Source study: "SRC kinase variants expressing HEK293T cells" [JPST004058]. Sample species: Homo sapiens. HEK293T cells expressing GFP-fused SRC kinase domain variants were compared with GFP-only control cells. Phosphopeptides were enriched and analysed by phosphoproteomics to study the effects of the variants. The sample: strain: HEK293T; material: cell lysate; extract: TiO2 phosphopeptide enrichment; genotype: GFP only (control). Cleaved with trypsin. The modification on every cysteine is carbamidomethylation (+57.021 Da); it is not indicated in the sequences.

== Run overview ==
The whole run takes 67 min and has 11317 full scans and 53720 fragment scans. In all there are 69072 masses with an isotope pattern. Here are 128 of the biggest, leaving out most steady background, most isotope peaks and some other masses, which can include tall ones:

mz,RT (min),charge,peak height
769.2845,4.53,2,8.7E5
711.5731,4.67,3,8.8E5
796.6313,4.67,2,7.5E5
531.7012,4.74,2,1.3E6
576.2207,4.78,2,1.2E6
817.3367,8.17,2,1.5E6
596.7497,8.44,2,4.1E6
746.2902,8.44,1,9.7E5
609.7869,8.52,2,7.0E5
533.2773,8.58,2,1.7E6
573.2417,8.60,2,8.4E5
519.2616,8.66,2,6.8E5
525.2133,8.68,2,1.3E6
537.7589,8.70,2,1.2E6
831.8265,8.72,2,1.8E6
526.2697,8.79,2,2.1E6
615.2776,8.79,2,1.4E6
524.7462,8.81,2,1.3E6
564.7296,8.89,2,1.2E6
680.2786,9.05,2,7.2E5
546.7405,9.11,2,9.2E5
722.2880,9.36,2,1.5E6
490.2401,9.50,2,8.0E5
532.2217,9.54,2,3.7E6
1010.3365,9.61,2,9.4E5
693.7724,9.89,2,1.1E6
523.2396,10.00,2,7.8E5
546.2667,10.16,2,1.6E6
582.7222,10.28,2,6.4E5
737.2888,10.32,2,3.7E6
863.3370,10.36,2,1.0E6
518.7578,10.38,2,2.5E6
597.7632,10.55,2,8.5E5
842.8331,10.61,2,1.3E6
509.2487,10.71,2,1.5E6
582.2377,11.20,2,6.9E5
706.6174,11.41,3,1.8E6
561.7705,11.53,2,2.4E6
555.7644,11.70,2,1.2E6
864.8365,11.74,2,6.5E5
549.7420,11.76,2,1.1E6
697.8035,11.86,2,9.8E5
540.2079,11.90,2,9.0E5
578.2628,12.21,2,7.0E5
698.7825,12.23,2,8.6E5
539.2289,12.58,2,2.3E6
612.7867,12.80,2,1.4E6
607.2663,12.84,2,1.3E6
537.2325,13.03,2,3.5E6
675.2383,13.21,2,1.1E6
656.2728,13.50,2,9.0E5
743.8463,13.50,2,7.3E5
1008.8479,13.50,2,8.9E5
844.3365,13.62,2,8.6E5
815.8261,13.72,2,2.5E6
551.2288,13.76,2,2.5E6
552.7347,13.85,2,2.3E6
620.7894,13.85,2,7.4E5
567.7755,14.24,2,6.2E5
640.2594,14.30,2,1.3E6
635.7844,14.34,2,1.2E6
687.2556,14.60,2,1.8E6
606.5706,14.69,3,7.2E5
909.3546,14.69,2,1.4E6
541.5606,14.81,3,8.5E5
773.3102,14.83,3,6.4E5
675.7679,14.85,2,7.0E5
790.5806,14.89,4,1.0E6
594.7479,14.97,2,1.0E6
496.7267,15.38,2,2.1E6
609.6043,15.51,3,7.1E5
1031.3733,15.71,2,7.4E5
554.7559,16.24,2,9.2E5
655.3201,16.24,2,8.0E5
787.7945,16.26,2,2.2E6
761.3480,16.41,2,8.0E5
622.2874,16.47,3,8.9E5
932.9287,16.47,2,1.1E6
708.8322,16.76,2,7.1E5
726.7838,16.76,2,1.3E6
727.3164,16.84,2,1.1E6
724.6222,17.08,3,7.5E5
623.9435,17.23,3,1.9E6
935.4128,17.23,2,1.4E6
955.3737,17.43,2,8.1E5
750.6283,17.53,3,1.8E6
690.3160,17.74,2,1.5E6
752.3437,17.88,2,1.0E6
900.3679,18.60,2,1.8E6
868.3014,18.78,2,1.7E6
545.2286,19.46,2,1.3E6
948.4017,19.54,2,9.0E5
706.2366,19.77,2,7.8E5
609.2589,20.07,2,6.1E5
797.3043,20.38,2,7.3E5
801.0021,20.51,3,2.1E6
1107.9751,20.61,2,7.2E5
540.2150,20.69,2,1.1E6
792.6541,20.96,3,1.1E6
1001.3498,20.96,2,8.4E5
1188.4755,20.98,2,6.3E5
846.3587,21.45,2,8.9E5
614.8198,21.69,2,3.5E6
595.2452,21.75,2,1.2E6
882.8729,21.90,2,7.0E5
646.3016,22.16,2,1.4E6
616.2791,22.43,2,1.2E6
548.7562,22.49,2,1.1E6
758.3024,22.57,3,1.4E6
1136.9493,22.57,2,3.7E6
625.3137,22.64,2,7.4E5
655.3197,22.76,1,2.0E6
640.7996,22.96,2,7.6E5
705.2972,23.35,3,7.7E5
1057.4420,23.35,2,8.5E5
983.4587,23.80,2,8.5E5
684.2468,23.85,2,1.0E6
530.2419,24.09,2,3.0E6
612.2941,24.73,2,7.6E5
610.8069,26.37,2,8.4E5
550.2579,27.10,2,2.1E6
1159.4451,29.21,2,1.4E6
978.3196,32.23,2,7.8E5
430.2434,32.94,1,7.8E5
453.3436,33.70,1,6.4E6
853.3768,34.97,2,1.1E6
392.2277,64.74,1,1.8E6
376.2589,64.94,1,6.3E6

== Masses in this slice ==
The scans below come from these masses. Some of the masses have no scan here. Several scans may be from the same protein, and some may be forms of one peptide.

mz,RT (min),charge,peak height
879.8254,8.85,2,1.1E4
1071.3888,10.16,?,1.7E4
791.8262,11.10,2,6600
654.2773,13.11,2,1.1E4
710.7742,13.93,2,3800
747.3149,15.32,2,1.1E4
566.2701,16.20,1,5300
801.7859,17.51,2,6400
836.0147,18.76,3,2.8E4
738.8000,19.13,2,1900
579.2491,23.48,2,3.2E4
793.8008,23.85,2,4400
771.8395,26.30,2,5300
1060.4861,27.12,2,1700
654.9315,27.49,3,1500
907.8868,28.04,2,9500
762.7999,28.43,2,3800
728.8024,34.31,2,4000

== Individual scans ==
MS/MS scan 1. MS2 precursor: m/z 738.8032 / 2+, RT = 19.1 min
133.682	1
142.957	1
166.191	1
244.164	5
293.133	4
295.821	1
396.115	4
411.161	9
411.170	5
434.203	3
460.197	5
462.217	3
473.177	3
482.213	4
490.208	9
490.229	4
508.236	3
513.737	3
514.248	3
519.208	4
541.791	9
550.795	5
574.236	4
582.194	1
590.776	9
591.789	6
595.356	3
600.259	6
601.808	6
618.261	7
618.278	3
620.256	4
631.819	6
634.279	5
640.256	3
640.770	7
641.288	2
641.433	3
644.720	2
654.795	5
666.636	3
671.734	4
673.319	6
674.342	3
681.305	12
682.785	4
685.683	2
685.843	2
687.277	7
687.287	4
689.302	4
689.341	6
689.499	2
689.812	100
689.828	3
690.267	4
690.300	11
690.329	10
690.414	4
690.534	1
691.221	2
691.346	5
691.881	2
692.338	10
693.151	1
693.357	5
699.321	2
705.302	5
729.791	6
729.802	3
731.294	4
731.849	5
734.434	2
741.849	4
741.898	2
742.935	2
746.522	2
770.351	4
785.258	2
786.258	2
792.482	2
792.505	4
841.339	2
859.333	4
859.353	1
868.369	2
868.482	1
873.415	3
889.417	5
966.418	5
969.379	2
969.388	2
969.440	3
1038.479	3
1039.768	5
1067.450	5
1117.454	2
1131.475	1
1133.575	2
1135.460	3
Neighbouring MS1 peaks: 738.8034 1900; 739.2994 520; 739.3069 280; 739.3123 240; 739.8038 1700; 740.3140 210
Putative peptide: (pyro)-QSPGHQS(ph)PLAS(ph)PK
Match confidence: very strong, 99%
Annotation: 244.164 is y2; 411.161 is y3; 473.177 is b5-17; 490.208 is b5; 513.737 is y9-98^2+; 590.776 is y11-98^2+; 600.259 is b6-18; 618.261 is b6; 687.287 is b7-98; 689.812 is p-98^2+; 692.338 is y6; 729.791 is p-18^2+; 785.258 is b7; 859.333 is y7; 889.417 is y8-98; 969.388 is y8-18; 1135.460 is b11-98

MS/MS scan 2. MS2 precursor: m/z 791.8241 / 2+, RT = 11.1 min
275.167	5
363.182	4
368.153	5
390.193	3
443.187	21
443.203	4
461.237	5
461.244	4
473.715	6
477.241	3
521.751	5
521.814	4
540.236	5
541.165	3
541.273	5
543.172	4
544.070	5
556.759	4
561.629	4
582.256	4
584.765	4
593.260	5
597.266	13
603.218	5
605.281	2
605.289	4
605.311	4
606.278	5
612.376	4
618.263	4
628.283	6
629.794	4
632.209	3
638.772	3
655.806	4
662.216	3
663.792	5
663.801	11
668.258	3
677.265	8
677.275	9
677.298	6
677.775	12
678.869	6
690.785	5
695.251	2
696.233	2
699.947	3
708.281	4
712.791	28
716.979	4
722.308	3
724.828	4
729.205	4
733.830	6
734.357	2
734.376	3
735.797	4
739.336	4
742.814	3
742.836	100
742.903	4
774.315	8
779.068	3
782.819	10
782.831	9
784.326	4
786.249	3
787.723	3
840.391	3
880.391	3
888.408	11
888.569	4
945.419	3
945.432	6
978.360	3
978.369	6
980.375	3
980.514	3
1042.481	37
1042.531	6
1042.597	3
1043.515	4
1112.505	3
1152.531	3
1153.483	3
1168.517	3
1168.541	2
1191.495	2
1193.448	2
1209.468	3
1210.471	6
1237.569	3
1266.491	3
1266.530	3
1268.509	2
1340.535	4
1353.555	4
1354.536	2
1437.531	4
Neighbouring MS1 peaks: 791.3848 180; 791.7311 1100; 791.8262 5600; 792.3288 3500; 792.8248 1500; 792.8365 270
Putative peptide: APSPRDS(ph)DAESDAGK
Match confidence: weak, 45%
Not ruled out: APS(ph)PRDSDAESDAGK, weak, 40%
The doubt is over which residue is modified.
Annotation (best match): 275.167 is y3; 390.193 is y4; 677.298 is y7; 742.836 is p-98^2+; 774.315 is y8-18; 782.819 is p-18^2+; 1193.448 is b11; 1210.471 is b12-98

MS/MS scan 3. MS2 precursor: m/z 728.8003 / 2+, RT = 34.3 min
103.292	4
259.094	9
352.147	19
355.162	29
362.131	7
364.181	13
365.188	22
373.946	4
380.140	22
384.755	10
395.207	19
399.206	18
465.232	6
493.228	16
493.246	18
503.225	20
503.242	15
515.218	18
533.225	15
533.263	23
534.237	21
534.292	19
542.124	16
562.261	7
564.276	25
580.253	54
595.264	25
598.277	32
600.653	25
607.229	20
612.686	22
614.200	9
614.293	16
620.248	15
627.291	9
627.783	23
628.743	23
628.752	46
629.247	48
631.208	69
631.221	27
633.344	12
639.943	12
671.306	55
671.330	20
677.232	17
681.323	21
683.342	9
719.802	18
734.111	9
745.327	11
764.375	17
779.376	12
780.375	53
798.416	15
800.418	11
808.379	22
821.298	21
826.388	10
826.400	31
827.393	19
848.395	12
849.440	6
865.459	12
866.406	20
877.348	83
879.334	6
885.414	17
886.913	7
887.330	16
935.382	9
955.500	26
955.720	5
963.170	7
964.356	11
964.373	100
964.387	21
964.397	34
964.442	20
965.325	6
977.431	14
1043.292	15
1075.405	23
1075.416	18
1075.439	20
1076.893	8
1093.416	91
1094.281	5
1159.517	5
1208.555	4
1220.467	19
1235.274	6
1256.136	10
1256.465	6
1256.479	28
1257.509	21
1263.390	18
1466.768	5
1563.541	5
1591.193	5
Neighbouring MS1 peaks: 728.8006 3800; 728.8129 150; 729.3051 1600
Putative peptide: SLYESFVSSS(ph)DR
Match confidence: weak, 40%
Not ruled out: SLYESFVSS(ph)SDR, very weak, 25%; SLYESFVS(ph)SSDR, very weak, 25%
The doubt is over which residue is modified.
Annotation (best match): 364.181 is b3; 465.232 is a4; 493.228 is b4; 533.225 is y5-98; 580.253 is b5; 628.743 is y10^2+; 631.208 is y5; 719.802 is p-18^2+; 779.376 is y7-98; 808.379 is b7-18; 826.400 is b7; 866.406 is y8-98; 877.348 is y7; 964.373 is y8; 1075.405 is y9-18; 1093.416 is y9; 1256.479 is y10

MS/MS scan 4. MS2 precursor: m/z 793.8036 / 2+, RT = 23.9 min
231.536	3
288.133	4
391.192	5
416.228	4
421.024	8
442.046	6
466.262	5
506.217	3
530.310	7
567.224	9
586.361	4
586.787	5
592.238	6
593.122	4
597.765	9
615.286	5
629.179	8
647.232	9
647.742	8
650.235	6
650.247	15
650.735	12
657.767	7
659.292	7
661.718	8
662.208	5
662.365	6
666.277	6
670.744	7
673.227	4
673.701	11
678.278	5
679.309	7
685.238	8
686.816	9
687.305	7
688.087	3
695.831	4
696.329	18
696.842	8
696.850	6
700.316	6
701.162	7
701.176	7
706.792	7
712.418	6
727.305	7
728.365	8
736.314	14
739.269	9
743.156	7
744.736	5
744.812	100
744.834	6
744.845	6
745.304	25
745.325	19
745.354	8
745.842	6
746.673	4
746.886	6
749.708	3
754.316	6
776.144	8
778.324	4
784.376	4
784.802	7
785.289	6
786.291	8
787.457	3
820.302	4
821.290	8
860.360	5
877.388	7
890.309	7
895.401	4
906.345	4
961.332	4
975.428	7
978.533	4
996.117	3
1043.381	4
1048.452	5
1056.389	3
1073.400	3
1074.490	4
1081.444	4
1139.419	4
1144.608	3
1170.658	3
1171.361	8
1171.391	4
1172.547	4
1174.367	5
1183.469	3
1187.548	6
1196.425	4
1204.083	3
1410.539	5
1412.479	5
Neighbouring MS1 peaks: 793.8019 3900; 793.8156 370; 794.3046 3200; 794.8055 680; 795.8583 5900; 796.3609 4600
Putative peptide: WTKPS(ph)SFS(ph)DSER
Match confidence: weak, 50%
Not ruled out: WTKPSS(ph)FS(ph)DSER, very weak, 25%; WTKPS(ph)S(ph)FSDSER, very weak, 20%
The doubt is over which residue is modified.
Annotation (best match): 288.133 is b2; 391.192 is y3; 416.228 is b3; 506.217 is y4; 650.235 is y10^2+; 657.767 is b11-98^2+; 673.227 is y5; 744.812 is p-98^2+; 784.802 is p-18^2+; 785.289 is p-17^2+; 820.302 is y6; 890.309 is y7-17; 1073.400 is y9-98; 1171.361 is y9; 1196.425 is b9; 1412.479 is b11

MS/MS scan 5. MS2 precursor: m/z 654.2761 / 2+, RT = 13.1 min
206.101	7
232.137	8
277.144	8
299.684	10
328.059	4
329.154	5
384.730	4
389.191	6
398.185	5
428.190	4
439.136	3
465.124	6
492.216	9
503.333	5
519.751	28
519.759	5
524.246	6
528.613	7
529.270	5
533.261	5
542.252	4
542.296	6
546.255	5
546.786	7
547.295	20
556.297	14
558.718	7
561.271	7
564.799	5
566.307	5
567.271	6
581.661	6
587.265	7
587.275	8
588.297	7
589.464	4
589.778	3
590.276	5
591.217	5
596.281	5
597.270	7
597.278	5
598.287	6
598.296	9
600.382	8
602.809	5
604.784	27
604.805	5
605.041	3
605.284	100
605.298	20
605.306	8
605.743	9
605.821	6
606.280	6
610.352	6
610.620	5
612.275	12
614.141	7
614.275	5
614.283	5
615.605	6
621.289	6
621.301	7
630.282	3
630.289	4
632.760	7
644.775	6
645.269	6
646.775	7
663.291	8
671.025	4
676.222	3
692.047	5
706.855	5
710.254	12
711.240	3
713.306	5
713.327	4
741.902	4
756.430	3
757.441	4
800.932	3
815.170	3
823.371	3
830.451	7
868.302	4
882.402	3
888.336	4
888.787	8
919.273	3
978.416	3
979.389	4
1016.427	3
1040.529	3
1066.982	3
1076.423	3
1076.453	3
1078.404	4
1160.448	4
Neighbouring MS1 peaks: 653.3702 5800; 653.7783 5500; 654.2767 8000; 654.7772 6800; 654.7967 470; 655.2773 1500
Putative peptide: RGDS(ph)VDGPPDGR
Match confidence: strong, 90%
Annotation: 232.137 is y2; 329.154 is b3; 398.185 is b4-98; 524.246 is y5-17; 598.296 is y6; 605.284 is p-98^2+; 612.275 is b6-98; 645.269 is p-18^2+; 710.254 is b6; 713.327 is y7; 978.416 is b10-98; 979.389 is y9; 1076.423 is b10

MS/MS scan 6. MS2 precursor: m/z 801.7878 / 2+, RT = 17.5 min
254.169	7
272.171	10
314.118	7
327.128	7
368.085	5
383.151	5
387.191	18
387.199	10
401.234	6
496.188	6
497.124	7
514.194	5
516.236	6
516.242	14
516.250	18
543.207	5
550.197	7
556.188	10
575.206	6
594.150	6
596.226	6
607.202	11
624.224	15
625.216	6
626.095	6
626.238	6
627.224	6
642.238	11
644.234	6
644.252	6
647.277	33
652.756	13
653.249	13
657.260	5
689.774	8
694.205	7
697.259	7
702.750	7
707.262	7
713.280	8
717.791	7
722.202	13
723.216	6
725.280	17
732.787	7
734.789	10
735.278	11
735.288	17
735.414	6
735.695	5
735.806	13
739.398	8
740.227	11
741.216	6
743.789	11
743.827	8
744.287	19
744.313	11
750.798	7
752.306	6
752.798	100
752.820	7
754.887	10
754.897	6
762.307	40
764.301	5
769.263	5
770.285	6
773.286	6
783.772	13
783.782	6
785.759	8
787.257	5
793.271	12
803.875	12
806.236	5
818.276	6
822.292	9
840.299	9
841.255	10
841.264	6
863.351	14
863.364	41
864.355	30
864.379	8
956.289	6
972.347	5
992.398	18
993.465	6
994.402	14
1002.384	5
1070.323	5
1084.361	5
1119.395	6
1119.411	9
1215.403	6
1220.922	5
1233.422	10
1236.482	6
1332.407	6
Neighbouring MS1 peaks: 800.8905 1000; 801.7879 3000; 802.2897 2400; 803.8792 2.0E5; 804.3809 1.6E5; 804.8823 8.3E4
Putative peptide: EAS(ph)ENETDMEDPR
Match confidence: very strong, 99%
Annotation: 272.171 is y2; 368.085 is b3; 387.199 is y3; 497.124 is b4; 516.242 is y4; 594.150 is b5-17; 642.238 is b6-98; 647.277 is y5; 652.756 is y11-98^2+; 722.202 is b6-18; 740.227 is b6; 744.287 is y6-18; 752.798 is p-98^2+; 762.307 is y6; 793.271 is p-17^2+; 841.264 is b7; 863.351 is y7; 956.289 is b8; 992.398 is y8; 1233.422 is b11-98

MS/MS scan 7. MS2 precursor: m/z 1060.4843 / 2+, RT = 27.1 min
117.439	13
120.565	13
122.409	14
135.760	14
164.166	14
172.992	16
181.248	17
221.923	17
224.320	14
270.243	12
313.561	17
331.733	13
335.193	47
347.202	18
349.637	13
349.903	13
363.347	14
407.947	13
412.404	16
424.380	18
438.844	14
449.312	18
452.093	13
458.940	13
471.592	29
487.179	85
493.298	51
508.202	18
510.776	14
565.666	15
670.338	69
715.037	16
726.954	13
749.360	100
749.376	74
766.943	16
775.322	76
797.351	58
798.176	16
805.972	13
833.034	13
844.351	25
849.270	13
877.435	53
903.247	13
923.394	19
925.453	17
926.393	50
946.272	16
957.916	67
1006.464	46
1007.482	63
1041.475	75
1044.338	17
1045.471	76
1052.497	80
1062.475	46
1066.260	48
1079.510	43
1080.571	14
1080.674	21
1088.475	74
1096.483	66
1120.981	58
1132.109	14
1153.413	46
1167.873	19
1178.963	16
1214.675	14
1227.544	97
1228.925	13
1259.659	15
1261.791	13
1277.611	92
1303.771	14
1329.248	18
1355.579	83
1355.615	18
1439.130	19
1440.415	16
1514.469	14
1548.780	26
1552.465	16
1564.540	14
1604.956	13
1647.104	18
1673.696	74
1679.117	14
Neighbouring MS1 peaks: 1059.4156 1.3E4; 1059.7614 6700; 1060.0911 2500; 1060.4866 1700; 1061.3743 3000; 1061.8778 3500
Putative peptide: NNEESPTATVAEQGEDITSK
Match confidence: strong, 90%
Annotation: 335.193 is y3; 487.179 is b4; 749.360 is y7; 877.435 is y8; 926.393 is b9-18; 1006.464 is y9; 1096.483 is b11-18; 1277.611 is y12

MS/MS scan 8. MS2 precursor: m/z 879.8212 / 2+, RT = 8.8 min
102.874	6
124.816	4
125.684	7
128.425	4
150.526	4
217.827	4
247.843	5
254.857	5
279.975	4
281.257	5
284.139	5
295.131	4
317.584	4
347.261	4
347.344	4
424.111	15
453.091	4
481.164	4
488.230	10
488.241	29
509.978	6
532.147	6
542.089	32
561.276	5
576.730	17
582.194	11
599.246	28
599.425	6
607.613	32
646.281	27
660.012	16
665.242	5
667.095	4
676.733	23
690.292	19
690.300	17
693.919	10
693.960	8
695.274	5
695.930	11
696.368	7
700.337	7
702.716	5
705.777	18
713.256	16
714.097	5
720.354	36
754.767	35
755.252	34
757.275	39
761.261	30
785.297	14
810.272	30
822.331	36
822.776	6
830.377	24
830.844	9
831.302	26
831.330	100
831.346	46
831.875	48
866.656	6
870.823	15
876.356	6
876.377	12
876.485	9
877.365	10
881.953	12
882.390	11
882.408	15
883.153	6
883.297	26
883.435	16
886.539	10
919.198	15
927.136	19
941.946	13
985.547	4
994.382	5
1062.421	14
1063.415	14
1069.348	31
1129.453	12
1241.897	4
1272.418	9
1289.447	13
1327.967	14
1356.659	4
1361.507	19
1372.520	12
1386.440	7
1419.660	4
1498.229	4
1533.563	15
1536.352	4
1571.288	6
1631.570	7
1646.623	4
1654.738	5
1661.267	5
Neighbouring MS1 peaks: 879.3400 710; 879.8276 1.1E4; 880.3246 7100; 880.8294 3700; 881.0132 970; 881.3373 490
Putative peptide: KGNDS(ph)DGEGESDDPEK
Match confidence: weak, 55%
Annotation: 488.230 is y4; 582.194 is b5; 599.246 is b6-98; 690.292 is y6; 785.297 is b8-98; 830.844 is p-98^2+; 870.823 is p-18^2+; 876.356 is y8; 883.297 is b8; 1062.421 is y10; 1063.415 is y10 isotope; 1069.348 is b10; 1361.507 is y13-98; 1386.440 is b13

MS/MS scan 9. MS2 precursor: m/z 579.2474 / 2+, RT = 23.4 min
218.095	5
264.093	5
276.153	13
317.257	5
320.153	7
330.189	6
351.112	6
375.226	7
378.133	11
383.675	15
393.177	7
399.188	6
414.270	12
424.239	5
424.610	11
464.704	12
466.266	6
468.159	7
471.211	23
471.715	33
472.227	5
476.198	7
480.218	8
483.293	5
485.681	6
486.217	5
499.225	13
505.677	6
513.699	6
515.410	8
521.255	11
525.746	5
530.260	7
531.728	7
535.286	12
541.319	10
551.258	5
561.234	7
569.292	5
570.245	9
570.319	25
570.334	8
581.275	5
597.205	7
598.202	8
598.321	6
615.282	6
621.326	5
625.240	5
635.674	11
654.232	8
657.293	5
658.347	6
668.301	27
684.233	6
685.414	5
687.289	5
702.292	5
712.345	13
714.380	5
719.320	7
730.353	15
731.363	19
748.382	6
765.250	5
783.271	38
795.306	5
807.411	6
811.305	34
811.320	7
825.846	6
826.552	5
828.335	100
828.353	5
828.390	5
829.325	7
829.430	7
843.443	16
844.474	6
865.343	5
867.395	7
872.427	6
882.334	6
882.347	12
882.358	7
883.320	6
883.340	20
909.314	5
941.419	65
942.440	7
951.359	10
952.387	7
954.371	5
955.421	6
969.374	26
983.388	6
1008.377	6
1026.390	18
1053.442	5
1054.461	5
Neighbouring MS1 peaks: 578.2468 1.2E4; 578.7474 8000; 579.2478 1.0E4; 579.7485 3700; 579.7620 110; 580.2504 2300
Putative peptide: SRS(ph)GEGEVSGL
Match confidence: moderate, 80%
Not ruled out: S(ph)RSGEGEVSGL, very weak, 20%
The doubt is over which residue is modified.
Annotation (best match): 276.153 is y3; 375.226 is y4; 464.704 is b10-98^2+; 468.159 is b4; 499.225 is b5-98; 513.699 is b10^2+; 530.260 is p-98^2+; 570.245 is p-18^2+; 597.205 is b5; 654.232 is b6; 765.250 is b7-18; 783.271 is b7; 882.334 is b8; 951.359 is b9-18; 969.374 is b9; 1008.377 is b10-18; 1026.390 is b10; 1053.442 is y10-17

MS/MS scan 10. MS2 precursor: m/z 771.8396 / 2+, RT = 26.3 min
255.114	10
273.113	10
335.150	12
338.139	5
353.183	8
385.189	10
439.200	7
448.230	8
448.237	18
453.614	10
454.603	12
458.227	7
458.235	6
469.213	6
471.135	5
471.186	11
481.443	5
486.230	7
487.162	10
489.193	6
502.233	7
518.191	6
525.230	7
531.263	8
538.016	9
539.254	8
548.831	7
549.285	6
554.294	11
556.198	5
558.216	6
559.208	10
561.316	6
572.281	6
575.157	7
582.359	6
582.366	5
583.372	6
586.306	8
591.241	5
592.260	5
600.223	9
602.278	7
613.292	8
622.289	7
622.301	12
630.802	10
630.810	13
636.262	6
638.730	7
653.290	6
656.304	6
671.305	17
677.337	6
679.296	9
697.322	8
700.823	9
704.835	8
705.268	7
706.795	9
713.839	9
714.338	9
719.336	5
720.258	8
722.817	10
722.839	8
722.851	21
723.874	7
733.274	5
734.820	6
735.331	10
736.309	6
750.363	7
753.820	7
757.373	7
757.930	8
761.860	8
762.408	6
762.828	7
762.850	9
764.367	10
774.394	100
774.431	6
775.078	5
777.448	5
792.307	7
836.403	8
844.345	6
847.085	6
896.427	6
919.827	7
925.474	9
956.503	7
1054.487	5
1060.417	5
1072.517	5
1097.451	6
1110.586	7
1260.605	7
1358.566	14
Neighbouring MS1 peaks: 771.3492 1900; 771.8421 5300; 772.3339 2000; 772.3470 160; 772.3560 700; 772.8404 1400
Putative peptide: GQSTDS(ph)LPQTICR
Match confidence: strong, 95%
Annotation: 335.150 is y2; 448.237 is y3; 471.186 is b5-18; 489.193 is b5; 531.263 is y4-18; 549.285 is y4; 558.216 is b6-98; 671.305 is b7-98; 677.337 is y5; 679.296 is y11^2+; 722.851 is p-98^2+; 734.820 is y12-17^2+; 757.373 is y6-17; 762.828 is p-18^2+; 774.394 is y6; 896.427 is b9-98; 956.503 is y8-98; 1054.487 is y8

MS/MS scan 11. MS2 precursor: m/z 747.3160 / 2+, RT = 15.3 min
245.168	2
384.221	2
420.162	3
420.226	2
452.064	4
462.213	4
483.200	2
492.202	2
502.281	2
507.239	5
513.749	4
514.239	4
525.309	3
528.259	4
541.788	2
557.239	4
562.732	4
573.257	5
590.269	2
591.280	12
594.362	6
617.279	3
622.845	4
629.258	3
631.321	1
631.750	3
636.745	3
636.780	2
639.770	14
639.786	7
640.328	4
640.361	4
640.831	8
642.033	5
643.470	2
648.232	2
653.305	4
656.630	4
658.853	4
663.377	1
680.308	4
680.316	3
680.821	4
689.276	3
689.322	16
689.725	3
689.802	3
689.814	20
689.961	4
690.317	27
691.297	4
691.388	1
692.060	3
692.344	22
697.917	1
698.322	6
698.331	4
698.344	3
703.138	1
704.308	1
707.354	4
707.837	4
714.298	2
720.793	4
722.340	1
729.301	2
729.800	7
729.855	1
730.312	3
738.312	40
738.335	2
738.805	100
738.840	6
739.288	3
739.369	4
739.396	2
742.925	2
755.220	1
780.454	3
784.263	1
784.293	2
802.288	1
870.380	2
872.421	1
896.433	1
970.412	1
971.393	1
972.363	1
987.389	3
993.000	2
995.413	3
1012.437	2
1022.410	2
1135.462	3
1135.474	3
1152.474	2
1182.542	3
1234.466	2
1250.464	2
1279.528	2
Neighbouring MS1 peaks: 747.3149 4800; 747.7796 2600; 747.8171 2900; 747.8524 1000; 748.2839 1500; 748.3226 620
Relative to scan 1, this peptide measures about 17.03 Da heavier. Shared peaks include that scan's y6. Moved by the same mass: scan 1's b5 to 507.239, b7 to 802.288.
Putative peptide: QSPGHQS(ph)PLAS(ph)PK
Match confidence: very strong, 99%
Annotation: 384.221 is y4-98; 507.239 is b5; 513.749 is y9-98^2+; 562.732 is y9^2+; 594.362 is y6-98; 617.279 is b6-18; 639.770 is y11^2+; 692.344 is y6; 698.322 is p-98^2+; 704.308 is b7-98; 738.312 is p-18^2+; 738.805 is p-17^2+; 784.263 is b7-18; 802.288 is b7; 987.389 is y8; 995.413 is b9-17; 1012.437 is b9; 1152.474 is b11-98; 1250.464 is b11

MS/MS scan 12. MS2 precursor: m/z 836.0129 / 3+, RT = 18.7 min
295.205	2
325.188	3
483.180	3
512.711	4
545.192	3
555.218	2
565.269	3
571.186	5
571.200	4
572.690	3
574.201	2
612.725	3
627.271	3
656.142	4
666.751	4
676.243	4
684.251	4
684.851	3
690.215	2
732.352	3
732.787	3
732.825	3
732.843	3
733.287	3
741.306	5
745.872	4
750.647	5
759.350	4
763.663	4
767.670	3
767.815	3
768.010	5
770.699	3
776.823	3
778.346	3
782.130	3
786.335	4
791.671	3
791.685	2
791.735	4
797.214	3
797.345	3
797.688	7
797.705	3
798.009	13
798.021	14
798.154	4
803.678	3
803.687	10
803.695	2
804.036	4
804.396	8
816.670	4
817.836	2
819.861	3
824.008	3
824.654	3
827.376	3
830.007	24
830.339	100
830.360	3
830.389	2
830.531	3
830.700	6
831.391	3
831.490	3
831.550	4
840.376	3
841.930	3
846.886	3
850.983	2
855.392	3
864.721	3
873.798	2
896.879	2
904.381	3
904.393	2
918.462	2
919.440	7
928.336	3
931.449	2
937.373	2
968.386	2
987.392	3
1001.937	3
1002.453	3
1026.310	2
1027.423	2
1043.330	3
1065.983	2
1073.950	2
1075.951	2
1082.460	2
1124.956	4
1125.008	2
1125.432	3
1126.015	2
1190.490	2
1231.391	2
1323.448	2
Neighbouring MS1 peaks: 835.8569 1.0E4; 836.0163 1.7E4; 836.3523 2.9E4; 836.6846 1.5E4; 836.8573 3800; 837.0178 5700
Putative peptide: QESCS(ph)PHHPQVLAQQGSGSS(ph)PK
Match confidence: weak, 55%
Not ruled out: QESCS(ph)PHHPQVLAQQGSGS(ph)SPK, very weak, 15%; QES(ph)CSPHHPQVLAQQGSGSS(ph)PK, very weak, 10%; QESCS(ph)PHHPQVLAQQGS(ph)GSSPK, very weak, 5%
The doubt is over which residue is modified.
Annotation (best match): 325.188 is internal PQV; 555.218 is y5; 574.201 is b5-98; 684.251 is b11^2+; 732.352 is y14^2+; 767.815 is b13-17^2+; 830.007 is p-18^3+; 830.339 is p-17^3+; 855.392 is b15-98^2+; 904.381 is b15^2+; 937.373 is y9-18; 1026.310 is b8-17; 1043.330 is b8; 1124.956 is y20^2+

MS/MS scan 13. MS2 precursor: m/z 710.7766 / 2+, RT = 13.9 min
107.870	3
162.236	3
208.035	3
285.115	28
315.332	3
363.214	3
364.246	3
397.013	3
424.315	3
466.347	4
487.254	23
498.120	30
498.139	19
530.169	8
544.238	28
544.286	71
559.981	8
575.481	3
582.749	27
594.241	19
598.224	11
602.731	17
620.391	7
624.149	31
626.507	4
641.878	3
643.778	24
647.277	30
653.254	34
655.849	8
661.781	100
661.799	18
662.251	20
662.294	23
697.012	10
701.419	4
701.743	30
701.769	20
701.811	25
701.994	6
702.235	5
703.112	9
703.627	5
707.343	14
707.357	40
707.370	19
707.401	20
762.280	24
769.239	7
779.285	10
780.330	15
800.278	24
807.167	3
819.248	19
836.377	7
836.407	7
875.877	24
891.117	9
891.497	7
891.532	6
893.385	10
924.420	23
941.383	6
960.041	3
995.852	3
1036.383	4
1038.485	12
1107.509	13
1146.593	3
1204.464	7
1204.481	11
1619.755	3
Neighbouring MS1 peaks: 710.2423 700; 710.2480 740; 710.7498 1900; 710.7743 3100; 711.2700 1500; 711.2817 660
Putative peptide: SES(ph)GGSEYGTGPGR
Match confidence: moderate, 70%
Not ruled out: SESGGS(ph)EYGTGPGR, very weak, 15%; S(ph)ESGGSEYGTGPGR, very weak, 5%
The doubt is over which residue is modified.
Annotation (best match): 487.254 is y5; 498.120 is b5; 544.286 is y6; 602.731 is y12^2+; 661.781 is p-98^2+; 701.769 is p-18^2+; 707.343 is y7; 779.285 is b8-98; 836.377 is y8; 1204.464 is y12

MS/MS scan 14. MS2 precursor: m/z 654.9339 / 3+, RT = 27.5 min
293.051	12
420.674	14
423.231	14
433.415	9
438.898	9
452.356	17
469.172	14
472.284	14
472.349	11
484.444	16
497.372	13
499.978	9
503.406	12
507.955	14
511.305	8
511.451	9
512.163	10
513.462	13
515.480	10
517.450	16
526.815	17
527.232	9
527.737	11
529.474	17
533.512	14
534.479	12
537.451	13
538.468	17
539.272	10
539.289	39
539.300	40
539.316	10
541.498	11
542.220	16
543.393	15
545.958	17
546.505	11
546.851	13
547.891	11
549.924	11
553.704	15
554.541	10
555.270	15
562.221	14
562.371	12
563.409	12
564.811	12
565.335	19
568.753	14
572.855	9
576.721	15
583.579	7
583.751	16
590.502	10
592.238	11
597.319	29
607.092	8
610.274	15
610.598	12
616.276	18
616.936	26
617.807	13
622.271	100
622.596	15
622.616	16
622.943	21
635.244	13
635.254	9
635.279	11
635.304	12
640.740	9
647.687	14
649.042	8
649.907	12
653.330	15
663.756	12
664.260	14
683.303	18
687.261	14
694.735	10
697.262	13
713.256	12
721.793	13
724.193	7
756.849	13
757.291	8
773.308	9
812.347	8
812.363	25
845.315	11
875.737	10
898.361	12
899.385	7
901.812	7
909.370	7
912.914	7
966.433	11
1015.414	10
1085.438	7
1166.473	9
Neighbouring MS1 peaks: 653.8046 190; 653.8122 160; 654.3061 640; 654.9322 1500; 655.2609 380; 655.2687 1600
Putative peptide: REGPVGGES(ph)DSEEMFEK
Match confidence: strong, 90%
Not ruled out: REGPVGGESDS(ph)EEMFEK, very weak, 10%
The doubt is over which residue is modified.
Annotation (best match): 423.231 is y3; 527.232 is b11-98^2+; 527.737 is b11-98^2+ isotope; 539.289 is b5; 542.220 is y9-98^2+; 622.271 is p-98^3+; 635.254 is y11-98^2+; 640.740 is b12^2+; 653.330 is b7; 663.756 is y12-98^2+; 664.260 is y12-98^2+ isotope; 683.303 is y5; 721.793 is b14-98^2+; 812.347 is y6; 899.385 is y7; 966.433 is b10-98

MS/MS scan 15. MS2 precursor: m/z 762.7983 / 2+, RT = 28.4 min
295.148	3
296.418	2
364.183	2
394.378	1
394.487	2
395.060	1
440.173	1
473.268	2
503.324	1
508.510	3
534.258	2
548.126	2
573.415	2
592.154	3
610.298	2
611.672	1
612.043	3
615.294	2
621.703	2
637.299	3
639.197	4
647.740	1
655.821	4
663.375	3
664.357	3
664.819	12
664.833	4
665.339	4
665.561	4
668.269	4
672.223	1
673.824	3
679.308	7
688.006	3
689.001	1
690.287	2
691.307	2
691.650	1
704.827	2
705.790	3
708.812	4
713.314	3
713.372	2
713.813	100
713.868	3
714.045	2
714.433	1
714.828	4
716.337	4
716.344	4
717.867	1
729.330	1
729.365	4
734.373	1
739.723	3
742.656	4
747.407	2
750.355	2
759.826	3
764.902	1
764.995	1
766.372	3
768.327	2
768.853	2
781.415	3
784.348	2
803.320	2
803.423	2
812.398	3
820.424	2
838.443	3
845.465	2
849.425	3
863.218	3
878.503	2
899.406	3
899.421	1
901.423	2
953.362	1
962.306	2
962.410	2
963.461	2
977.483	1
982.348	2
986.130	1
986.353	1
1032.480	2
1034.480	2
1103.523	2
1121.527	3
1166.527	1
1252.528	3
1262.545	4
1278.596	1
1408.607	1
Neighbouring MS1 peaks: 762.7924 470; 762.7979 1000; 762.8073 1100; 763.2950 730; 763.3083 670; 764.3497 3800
Putative peptide: S(ph)RS(ph)GEGEVSGLMR
Match confidence: moderate, 80%
Not ruled out: S(ph)RSGEGEVS(ph)GLMR, very weak, 15%
The doubt is over which residue is modified.
Annotation (best match): 548.126 is b4; 679.308 is y12^2+; 713.813 is p-98^2+; 863.218 is b7; 962.306 is b8; 977.483 is y9; 1034.480 is y10; 1103.523 is y11-98

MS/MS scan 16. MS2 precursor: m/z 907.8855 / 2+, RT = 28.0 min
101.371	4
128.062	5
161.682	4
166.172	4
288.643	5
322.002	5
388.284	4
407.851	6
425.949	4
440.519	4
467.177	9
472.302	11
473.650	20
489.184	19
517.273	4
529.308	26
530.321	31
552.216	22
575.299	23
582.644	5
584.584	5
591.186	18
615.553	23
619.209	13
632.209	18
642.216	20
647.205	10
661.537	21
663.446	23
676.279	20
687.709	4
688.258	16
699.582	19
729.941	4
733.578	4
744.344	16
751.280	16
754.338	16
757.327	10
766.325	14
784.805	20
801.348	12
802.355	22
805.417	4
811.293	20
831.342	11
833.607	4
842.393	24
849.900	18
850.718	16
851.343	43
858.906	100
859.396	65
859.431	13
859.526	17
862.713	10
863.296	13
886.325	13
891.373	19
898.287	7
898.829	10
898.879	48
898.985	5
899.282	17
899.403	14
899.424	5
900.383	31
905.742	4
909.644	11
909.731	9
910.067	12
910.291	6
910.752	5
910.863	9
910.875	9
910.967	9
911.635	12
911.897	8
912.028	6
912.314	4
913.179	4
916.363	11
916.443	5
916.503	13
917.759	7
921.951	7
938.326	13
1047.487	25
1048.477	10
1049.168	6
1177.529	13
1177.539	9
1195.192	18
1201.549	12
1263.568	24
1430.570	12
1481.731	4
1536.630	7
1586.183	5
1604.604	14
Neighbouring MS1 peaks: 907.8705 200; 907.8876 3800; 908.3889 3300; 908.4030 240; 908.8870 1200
Putative peptide: LPSSS(ph)SEMGSQDGSPLR
Match confidence: moderate, 75%
Not ruled out: LPSS(ph)SSEMGSQDGSPLR, very weak, 15%; LPS(ph)SSSEMGSQDGSPLR, very weak, 5%
The doubt is over which residue is modified.
Annotation (best match): 529.308 is y5; 552.216 is b5; 801.348 is b8-98; 802.355 is y16-98^2+; 842.393 is y8-17; 851.343 is y16^2+; 858.906 is p-98^2+; 859.431 is y8; 898.879 is p-18^2+; 899.424 is y9-17; 916.443 is y9; 938.326 is b9-18; 1047.487 is y10; 1263.568 is y12; 1430.570 is y13; 1604.604 is y15

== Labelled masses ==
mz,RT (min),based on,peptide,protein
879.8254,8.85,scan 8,KGNDS(ph)DGEGESDDPEK (uncertain),"VPS4B, if the peptide is right"
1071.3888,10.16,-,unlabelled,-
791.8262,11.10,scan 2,APSPRDS(ph)DAESDAGK (site uncertain),MTCL1
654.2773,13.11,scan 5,RGDS(ph)VDGPPDGR,CBARP
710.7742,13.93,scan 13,SES(ph)GGSEYGTGPGR (site uncertain),CHD3
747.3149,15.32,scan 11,QSPGHQS(ph)PLAS(ph)PK,ZNF687
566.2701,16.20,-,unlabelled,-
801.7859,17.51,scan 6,EAS(ph)ENETDMEDPR,SYNE2
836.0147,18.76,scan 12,QESCS(ph)PHHPQVLAQQGSGSS(ph)PK (site uncertain),ZNF687
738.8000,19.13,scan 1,(pyro)-QSPGHQS(ph)PLAS(ph)PK,ZNF687
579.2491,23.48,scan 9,SRS(ph)GEGEVSGL (site uncertain),TRIM28
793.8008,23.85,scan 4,WTKPS(ph)SFS(ph)DSER (site uncertain),LEMD2
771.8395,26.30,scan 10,GQSTDS(ph)LPQTICR,FRMD6
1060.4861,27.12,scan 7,NNEESPTATVAEQGEDITSK,FKBP5
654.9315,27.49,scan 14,REGPVGGES(ph)DSEEMFEK (site uncertain),MTCL1
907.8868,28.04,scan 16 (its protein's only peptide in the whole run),LPSSS(ph)SEMGSQDGSPLR (site uncertain),GGT7 (rests on one peptide)
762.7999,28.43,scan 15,S(ph)RS(ph)GEGEVSGLMR (site uncertain),TRIM28
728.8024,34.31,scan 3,SLYESFVSSS(ph)DR (site uncertain),NELFE

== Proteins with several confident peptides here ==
- Scans 1, 11 and 12: 2 peptides of Zinc finger protein 687 (ZNF687, Q8N1G0). These scans cover residues 223-244 and 265-277 of its 1237 residues.
- Scans 2 and 14: 2 peptides of Microtubule cross-linking factor 1 (MTCL1, Q9Y4B5). These scans cover residues 739-753 and 768-784 of its 1905 residues.
- Scans 9 and 15: 2 peptides of Transcription intermediary factor 1-beta (TRIM28, Q13263). These scans cover residues 471-483 of its 835 residues.